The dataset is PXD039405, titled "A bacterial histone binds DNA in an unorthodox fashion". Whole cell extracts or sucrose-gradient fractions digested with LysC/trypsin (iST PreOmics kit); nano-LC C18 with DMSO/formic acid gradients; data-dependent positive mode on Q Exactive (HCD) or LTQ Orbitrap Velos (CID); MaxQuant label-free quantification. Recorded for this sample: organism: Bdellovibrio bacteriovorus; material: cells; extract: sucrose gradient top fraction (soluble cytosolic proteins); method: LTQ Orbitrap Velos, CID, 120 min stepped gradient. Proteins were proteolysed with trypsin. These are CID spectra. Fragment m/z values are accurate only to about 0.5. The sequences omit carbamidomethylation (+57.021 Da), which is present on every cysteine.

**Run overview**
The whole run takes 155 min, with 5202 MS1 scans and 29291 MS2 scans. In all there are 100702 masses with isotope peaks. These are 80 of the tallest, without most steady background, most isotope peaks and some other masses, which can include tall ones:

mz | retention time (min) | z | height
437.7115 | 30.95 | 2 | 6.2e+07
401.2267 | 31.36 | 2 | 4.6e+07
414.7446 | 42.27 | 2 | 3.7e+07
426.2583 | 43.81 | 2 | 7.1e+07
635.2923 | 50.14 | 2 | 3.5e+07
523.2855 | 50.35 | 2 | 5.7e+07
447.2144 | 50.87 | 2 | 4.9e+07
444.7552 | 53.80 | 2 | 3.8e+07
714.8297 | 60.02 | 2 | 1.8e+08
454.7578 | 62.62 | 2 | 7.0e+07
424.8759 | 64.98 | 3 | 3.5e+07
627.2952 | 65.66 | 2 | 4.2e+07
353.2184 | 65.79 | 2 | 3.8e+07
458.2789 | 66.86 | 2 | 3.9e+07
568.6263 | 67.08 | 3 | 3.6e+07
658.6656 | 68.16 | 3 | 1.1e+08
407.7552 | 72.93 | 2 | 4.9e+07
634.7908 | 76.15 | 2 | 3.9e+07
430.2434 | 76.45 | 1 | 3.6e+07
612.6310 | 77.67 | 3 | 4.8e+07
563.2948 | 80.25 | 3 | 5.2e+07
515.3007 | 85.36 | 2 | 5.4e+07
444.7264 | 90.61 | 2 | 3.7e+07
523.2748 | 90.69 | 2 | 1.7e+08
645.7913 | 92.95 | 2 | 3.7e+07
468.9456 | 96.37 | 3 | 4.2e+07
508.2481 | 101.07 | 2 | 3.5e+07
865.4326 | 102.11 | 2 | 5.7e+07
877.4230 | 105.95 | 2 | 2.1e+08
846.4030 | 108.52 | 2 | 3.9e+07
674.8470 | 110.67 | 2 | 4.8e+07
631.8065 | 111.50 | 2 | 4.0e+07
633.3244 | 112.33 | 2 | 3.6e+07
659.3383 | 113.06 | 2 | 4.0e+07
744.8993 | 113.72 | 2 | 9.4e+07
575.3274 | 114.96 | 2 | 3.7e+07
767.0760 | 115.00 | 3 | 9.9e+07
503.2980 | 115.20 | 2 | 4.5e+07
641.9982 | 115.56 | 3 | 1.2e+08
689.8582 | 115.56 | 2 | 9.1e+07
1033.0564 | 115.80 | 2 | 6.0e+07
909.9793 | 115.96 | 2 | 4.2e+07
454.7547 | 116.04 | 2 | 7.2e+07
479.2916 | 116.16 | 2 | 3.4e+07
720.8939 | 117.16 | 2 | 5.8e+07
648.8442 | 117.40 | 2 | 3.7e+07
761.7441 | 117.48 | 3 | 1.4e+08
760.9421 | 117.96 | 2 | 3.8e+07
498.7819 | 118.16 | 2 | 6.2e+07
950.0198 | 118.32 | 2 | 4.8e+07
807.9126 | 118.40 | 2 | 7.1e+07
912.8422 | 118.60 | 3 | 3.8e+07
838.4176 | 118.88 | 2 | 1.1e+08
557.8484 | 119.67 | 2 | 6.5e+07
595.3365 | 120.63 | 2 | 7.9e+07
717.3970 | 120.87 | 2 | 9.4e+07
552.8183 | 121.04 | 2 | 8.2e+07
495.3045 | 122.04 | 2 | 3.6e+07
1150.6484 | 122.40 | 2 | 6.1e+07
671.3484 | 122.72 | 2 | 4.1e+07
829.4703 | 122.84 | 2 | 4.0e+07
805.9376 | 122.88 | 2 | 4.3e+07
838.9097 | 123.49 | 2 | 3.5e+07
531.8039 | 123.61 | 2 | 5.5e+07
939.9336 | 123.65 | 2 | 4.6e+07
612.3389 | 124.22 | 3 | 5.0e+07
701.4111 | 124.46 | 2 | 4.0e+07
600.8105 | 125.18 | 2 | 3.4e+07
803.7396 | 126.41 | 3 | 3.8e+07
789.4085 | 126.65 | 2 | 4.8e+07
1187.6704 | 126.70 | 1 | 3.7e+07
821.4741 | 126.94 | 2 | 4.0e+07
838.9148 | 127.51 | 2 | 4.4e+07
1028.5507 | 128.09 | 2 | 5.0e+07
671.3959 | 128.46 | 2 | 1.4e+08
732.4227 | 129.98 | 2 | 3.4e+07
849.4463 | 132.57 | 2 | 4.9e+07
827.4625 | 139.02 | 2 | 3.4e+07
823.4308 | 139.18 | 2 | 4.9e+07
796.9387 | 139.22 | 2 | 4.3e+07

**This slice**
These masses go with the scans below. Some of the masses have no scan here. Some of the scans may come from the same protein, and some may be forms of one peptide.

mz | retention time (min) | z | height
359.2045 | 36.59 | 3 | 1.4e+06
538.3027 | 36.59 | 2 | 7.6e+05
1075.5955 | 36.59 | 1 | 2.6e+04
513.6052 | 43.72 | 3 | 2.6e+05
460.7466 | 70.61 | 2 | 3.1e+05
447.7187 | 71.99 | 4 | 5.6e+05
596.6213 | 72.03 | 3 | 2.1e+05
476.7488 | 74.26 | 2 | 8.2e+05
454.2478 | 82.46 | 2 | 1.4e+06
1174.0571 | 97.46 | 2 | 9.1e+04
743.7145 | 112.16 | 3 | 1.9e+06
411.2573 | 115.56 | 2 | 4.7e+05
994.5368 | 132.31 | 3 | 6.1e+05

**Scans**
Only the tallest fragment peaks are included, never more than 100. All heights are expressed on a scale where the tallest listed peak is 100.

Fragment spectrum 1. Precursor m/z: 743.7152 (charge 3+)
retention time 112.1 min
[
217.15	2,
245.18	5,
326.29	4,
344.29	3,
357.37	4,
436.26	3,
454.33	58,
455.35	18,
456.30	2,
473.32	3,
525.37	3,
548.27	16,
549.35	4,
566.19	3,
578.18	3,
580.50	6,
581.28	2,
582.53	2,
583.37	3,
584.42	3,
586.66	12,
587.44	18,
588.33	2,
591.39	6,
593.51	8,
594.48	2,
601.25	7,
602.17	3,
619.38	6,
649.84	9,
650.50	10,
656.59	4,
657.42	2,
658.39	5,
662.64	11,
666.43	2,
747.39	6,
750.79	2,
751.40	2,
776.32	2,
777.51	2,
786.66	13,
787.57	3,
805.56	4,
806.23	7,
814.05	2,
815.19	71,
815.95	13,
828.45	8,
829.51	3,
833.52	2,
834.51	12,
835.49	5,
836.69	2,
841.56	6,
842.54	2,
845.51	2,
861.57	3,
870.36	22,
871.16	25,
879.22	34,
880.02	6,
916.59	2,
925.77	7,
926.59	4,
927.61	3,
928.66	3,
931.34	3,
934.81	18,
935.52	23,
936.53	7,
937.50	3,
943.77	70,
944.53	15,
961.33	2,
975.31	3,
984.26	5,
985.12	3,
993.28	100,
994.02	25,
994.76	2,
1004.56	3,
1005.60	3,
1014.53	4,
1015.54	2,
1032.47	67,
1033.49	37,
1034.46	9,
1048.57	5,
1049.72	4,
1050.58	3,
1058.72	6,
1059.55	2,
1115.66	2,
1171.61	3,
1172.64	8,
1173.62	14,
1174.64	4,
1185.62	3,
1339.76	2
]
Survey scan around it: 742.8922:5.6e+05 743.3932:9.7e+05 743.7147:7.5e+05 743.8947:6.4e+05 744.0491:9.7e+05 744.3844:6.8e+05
Ranking:
1) LMVEQGASDLHITSGAAPYLR [99%]
From: Twitching motility protein (pilT, Q6MGS0)
Matched peaks: a2 (217.15), b2 (245.18), b3 (344.29), b4 (473.32), y4 (548.27), y4 isotope (549.35), y17+++ (586.66), b11++ (591.39), y11++ (593.51), y5 (619.38), y12++ (649.84), b6 (658.39), y19+++ (662.64), y7 (747.39), y15++ (786.66), y16++ (815.19), y8 (834.51), y8 isotope (835.49), b17++ (841.56), y17-H2O++ or y17-NH3++ (870.36), y17++ (879.22), b9 (931.34), y18-H2O++ or y18-NH3++ (934.81), y9 (935.52), y9 isotope (936.53), y18++ (943.77), y19++ (993.28), y10 (1048.57), y10 isotope (1049.72), y20++ (1058.72), y11 (1185.62)

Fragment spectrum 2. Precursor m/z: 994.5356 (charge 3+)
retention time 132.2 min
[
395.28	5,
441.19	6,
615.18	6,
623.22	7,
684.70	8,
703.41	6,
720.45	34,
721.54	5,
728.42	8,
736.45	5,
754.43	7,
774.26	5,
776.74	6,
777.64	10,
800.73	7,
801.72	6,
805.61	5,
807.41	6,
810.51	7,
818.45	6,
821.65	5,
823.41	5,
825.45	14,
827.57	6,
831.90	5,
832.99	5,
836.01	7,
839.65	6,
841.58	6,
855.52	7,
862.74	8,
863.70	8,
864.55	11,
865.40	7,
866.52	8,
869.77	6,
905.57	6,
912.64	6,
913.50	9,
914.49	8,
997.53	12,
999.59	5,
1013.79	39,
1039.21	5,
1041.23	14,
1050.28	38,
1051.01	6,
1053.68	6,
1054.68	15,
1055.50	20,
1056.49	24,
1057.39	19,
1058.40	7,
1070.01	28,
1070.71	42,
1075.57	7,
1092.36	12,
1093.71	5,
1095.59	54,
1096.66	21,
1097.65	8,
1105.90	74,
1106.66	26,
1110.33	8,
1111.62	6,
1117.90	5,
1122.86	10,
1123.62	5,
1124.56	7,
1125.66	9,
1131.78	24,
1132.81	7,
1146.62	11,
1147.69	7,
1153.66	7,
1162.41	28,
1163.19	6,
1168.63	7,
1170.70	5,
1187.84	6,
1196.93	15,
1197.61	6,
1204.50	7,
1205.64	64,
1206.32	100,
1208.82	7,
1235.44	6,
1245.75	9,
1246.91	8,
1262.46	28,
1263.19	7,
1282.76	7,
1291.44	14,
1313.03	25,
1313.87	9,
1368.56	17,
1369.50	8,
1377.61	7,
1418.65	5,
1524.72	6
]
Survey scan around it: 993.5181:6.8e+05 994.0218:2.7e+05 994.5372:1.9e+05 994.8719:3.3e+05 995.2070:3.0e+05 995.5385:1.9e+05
Ranking:
1) DLETISLALTAAETGHIVFGTLHTNSAAK [90%]
From: Twitching motility protein (pilT, Q6MGS0)
Matched peaks: b4-H2O (441.19), y7 (728.42), b7-H2O (754.43), y8-H2O (823.41), b8-H2O (825.45), y16++ (827.57), y8 (841.58), y10 (999.59), y20++ (1013.79), y21++ (1070.01), y22++ (1105.90), y11 (1146.62), y11 isotope (1147.69), y23++ (1162.41), y24++ (1205.64), y12 (1245.75), y25++ (1262.46), y26++ (1313.03), y27-H2O++ or y27-NH3++ (1368.56)

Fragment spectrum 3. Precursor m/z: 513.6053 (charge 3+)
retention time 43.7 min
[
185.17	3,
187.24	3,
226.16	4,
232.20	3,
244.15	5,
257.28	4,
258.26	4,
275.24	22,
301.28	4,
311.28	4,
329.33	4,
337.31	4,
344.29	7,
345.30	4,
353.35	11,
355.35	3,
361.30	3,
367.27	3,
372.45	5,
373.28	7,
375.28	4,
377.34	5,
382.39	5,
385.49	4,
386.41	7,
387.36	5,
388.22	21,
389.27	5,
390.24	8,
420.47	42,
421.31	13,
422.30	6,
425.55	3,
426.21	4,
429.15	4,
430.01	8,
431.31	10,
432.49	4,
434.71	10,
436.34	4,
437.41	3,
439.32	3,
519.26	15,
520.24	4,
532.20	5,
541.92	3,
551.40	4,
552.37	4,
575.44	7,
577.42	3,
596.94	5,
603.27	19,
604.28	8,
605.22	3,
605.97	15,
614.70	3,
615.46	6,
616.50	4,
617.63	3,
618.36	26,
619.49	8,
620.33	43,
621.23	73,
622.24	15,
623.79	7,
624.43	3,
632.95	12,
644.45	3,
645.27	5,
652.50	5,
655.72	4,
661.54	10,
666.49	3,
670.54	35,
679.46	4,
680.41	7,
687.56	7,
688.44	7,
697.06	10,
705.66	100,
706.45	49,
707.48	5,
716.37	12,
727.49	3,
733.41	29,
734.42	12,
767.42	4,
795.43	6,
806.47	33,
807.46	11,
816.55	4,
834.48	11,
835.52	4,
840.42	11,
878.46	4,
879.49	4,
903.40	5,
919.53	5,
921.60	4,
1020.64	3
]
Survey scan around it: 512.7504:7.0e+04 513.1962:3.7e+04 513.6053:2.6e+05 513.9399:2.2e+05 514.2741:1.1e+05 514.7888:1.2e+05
Ranking:
1) KAEGAYLTSVEDKK [99%]
From: Glutamate-1-semialdehyde 2,1-aminomutase (hemL, Q6MHT9)
Matched peaks: y2-NH3 (258.26), y2 (275.24), y6++ (353.35), b7++ (367.27), y3-NH3 (373.28), y3 (390.24), y4 (519.26), y4 isotope (520.24), b6-NH3 (603.27), b6-NH3 isotope (604.28), y11++ (605.97), y5 (618.36), y5 isotope (619.49), b6 (620.33), b12++ (632.95), y12-H2O++ (661.54), y12++ (670.54), b13++ or y13-H2O++ (697.06), y13++ (705.66), b7-NH3 (716.37), b7 (733.41), b7 isotope (734.42), y7 (806.47), y7 isotope (807.46), b8 (834.48), b8 isotope (835.52), y8 (919.53), b10 (1020.64)

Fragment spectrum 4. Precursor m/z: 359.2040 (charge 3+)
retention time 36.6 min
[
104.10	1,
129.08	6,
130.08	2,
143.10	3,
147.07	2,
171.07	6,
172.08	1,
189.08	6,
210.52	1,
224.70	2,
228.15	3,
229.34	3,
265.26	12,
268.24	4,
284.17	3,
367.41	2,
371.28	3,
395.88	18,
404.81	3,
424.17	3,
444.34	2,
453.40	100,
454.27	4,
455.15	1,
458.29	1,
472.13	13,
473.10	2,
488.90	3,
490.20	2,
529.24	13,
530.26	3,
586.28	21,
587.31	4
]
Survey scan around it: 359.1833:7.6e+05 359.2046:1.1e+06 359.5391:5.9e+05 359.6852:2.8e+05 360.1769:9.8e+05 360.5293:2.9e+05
Ranking:
1) VAPGGVHSPVR [95%]
From: Glutamate-1-semialdehyde 2,1-aminomutase (hemL, Q6MHT9)
Matched peaks: a2 (143.10), b2 (171.07), b3 (268.24), y3 (371.28), y8-H2O++ (395.88), y8++ (404.81), y9++ (453.40), y10++ (488.90)

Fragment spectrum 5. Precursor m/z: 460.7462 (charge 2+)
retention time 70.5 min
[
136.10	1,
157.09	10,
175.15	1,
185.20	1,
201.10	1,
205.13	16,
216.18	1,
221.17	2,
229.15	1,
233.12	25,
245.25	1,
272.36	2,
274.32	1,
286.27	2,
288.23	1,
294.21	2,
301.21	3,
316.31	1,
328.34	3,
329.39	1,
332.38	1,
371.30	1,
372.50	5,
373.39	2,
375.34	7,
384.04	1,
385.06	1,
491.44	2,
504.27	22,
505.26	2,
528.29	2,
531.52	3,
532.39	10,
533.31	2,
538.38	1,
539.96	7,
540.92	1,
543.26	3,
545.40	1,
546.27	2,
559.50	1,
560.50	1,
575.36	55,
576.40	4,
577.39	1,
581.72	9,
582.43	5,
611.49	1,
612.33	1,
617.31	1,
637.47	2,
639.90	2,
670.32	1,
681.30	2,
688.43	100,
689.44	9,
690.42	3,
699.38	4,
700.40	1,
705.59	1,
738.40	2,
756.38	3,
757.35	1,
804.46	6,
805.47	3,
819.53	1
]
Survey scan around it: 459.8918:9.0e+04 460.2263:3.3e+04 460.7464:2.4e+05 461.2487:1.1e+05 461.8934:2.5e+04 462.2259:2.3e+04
Ranking:
1) TMLAESLR [99%]
From: Twitching motility protein (pilT, Q6MGS0)
Matched peaks: y1-H2O (157.09), a2 (205.13), b2 (233.12), y3 (375.34), y4 (504.27), y4 isotope (505.26), y5 (575.36), y5 isotope (576.40), y6 (688.43), y6 isotope (689.44)

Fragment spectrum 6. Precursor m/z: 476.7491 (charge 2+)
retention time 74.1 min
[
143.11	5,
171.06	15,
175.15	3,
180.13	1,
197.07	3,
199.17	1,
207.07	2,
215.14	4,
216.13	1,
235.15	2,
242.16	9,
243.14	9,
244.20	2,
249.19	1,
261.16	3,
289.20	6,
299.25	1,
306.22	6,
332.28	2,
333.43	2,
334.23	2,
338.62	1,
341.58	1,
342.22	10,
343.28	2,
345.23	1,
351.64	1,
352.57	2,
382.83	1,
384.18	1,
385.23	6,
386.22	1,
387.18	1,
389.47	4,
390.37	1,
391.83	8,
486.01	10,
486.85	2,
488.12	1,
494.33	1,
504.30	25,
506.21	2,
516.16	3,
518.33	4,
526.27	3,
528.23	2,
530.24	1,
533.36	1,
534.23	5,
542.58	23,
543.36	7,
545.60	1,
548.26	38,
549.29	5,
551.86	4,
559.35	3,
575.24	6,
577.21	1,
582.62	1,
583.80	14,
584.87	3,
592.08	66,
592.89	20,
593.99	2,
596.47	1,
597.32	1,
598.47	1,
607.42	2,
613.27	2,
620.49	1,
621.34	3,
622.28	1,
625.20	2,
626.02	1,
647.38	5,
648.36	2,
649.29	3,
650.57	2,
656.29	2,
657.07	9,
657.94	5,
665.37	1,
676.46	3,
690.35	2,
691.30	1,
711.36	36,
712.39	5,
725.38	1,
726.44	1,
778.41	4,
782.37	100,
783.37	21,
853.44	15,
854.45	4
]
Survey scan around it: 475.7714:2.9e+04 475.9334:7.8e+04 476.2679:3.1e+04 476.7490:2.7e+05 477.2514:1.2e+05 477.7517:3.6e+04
Ranking:
1) VAAYEIMR [99%]
From: Twitching motility protein (pilT, Q6MGS0)
Matched peaks: a2 (143.11), b2 (171.06), y1 (175.15), b3 (242.16), y2-NH3 (289.20), y2 (306.22), y6++ (391.83), b5-H2O (516.16), b5 (534.23), y4 (548.26), y4 isotope (549.29), b6 (647.38), b6 isotope (648.36), y5 (711.36), y5 isotope (712.39), b7 (778.41), y6 (782.37), y6 isotope (783.37), y7 (853.44), y7 isotope (854.45)

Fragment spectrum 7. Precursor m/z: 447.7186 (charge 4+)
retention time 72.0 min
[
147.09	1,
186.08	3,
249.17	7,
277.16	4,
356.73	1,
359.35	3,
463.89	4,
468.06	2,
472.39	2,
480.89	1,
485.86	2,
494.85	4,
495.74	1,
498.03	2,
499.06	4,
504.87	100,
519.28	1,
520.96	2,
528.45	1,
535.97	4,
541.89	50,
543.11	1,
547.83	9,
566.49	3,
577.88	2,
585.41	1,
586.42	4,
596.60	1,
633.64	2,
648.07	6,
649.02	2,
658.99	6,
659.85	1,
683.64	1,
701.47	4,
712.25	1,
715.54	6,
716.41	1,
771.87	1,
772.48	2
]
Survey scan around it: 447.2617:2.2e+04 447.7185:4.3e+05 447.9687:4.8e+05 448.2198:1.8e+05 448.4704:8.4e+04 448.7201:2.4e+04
Ranking:
1) FEGCYHGHVDNLLVK [99%]
From: Glutamate-1-semialdehyde 2,1-aminomutase (hemL, Q6MHT9)
Matched peaks: a2 (249.17), b2 (277.16), y3 (359.35), b8++ (494.85), y9++ (498.03), y13+++ (504.87), y14+++ (547.83), y10++ (566.49), y5 (586.42), y11++ (648.07), b11++ (658.99), y6 (701.47), b12++ (715.54)

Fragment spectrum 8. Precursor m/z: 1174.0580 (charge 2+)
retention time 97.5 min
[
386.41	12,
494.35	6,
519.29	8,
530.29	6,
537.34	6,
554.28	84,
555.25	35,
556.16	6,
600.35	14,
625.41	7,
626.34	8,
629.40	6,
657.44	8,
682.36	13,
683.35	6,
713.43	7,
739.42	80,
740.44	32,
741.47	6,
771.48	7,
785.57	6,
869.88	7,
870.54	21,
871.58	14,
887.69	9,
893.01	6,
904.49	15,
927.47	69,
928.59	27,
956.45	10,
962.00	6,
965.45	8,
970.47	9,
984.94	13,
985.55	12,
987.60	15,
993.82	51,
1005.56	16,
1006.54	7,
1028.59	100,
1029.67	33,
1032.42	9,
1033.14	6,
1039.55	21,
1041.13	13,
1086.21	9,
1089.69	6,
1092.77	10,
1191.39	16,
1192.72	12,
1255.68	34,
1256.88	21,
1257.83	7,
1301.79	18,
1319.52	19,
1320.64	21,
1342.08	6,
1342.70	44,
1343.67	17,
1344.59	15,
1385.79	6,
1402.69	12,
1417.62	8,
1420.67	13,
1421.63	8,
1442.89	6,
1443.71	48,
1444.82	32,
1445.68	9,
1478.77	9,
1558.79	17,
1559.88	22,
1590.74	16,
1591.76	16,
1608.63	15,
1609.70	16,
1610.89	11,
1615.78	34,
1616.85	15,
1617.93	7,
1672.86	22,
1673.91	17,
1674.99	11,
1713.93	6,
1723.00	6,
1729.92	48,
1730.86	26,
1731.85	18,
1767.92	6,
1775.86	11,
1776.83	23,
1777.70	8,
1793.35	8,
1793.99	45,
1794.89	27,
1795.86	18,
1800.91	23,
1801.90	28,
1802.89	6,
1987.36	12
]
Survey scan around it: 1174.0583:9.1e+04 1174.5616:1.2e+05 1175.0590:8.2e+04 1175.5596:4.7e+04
Ranking:
1) TFLGQAGGGDTSVQTGMGGAPAGGPR [99%]
From: Twitching motility protein (pilT, Q6MGS0)
Matched peaks: y4 (386.41), a5 (519.29), b5-NH3 (530.29), y6-NH3 (537.34), y6 (554.28), y6 isotope (555.25), b6-H2O (600.35), y7 (625.41), b7-H2O (657.44), y8 (682.36), y8 isotope (683.35), y16-H2O++ (713.43), y9 (739.42), y9 isotope (740.44), b9-H2O (771.48), y10 (870.54), y10 isotope (871.58), b10 (904.49), y11 (927.47), y11 isotope (928.59), b11-H2O (987.60), y23++ (993.82), b11 (1005.56), b11 isotope (1006.54), y12 (1028.59), y12 isotope (1029.67), y14 (1255.68), y14 isotope (1256.88), y15 (1342.70), y15 isotope (1343.67), b15-H2O (1402.69), b15 (1420.67), b15 isotope (1421.63), y16 (1443.71), y16 isotope (1444.82), y17 (1558.79), b17-H2O (1590.74), b17 (1608.63), b17 isotope (1609.70), y18 (1615.78), y18 isotope (1616.85), y19 (1672.86), y19 isotope (1673.91), b19 (1723.00), y20 (1729.92), y20 isotope (1730.86), b20-H2O (1775.86), b20-NH3 (1776.83), b20-NH3 isotope (1777.70), b20 (1793.99), b20 isotope (1794.89), y21 (1800.91), y21 isotope (1801.90)

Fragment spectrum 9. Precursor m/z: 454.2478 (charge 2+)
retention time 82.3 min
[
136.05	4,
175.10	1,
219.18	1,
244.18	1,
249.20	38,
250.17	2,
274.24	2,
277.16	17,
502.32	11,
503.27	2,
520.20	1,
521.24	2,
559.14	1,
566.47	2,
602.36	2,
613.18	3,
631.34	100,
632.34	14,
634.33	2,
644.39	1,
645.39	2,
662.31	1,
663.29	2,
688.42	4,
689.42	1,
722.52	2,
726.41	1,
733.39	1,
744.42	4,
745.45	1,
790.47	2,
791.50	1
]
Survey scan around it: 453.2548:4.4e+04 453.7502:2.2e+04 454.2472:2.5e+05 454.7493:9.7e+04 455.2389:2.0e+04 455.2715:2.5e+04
Ranking:
1) YIEDLVR [99%]
From: Twitching motility protein (pilT, Q6MGS0)
Matched peaks: a2 (249.20), y2 (274.24), b2 (277.16), y4 (502.32), b4 (521.24), y5 (631.34), y5 isotope (632.34), b5 (634.33), b6 (733.39), y6 (744.42), y6 isotope (745.45)

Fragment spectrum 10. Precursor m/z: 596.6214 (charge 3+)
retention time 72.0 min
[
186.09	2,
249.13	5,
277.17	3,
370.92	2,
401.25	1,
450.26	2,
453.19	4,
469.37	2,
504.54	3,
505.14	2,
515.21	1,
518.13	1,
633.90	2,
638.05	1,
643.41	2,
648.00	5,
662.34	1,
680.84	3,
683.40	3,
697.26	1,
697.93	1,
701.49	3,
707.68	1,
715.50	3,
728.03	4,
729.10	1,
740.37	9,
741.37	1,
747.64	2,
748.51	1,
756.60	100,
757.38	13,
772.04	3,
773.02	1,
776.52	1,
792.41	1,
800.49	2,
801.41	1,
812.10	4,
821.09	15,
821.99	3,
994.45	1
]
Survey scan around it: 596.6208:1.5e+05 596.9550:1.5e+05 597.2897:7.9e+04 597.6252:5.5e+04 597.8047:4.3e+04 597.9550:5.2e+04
Same neutral mass as scan 7, in a different charge state and at about the same time. Shared peaks include that scan's b2, b12++, y6 and y11++.
Ranking:
1) FEGCYHGHVDNLLVK [99%]
From: Glutamate-1-semialdehyde 2,1-aminomutase (hemL, Q6MHT9)
Matched peaks: a2 (249.13), b2 (277.17), y11++ (648.00), y6-H2O (683.40), y6 (701.49), b12++ (715.50), y12++ (728.03), y13++ (756.60), b13++ (772.04), y7 (800.49), y7 isotope (801.41), y14-H2O++ (812.10), y14++ (821.09)

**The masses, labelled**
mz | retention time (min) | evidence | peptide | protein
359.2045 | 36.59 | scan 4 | VAPGGVHSPVR | hemL
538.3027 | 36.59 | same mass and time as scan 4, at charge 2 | VAPGGVHSPVR | hemL
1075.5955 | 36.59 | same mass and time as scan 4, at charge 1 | VAPGGVHSPVR | hemL
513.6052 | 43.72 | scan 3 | KAEGAYLTSVEDKK | hemL
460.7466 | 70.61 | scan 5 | TMLAESLR | pilT
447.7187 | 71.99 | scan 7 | FEGCYHGHVDNLLVK | hemL
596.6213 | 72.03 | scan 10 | FEGCYHGHVDNLLVK | hemL
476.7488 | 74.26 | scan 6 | VAAYEIMR | pilT
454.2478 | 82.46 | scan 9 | YIEDLVR | pilT
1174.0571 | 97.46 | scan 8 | TFLGQAGGGDTSVQTGMGGAPAGGPR | pilT
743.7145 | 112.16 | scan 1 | LMVEQGASDLHITSGAAPYLR | pilT
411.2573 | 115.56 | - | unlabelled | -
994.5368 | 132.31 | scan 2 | DLETISLALTAAETGHIVFGTLHTNSAAK | pilT

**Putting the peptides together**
- Scans 1, 2, 5, 6, 8 and 9: 6 peptides of Twitching motility protein (pilT, Q6MGS0). These scans cover residues 10-30, 208-236, 255-262, 279-286, 321-327 and 338-363 of its 367 residues.
- Scans 3, 4, 7 and 10: 3 peptides of Glutamate-1-semialdehyde 2,1-aminomutase (hemL, Q6MHT9). These scans cover residues 16-26, 40-53 and 140-154 of its 426 residues.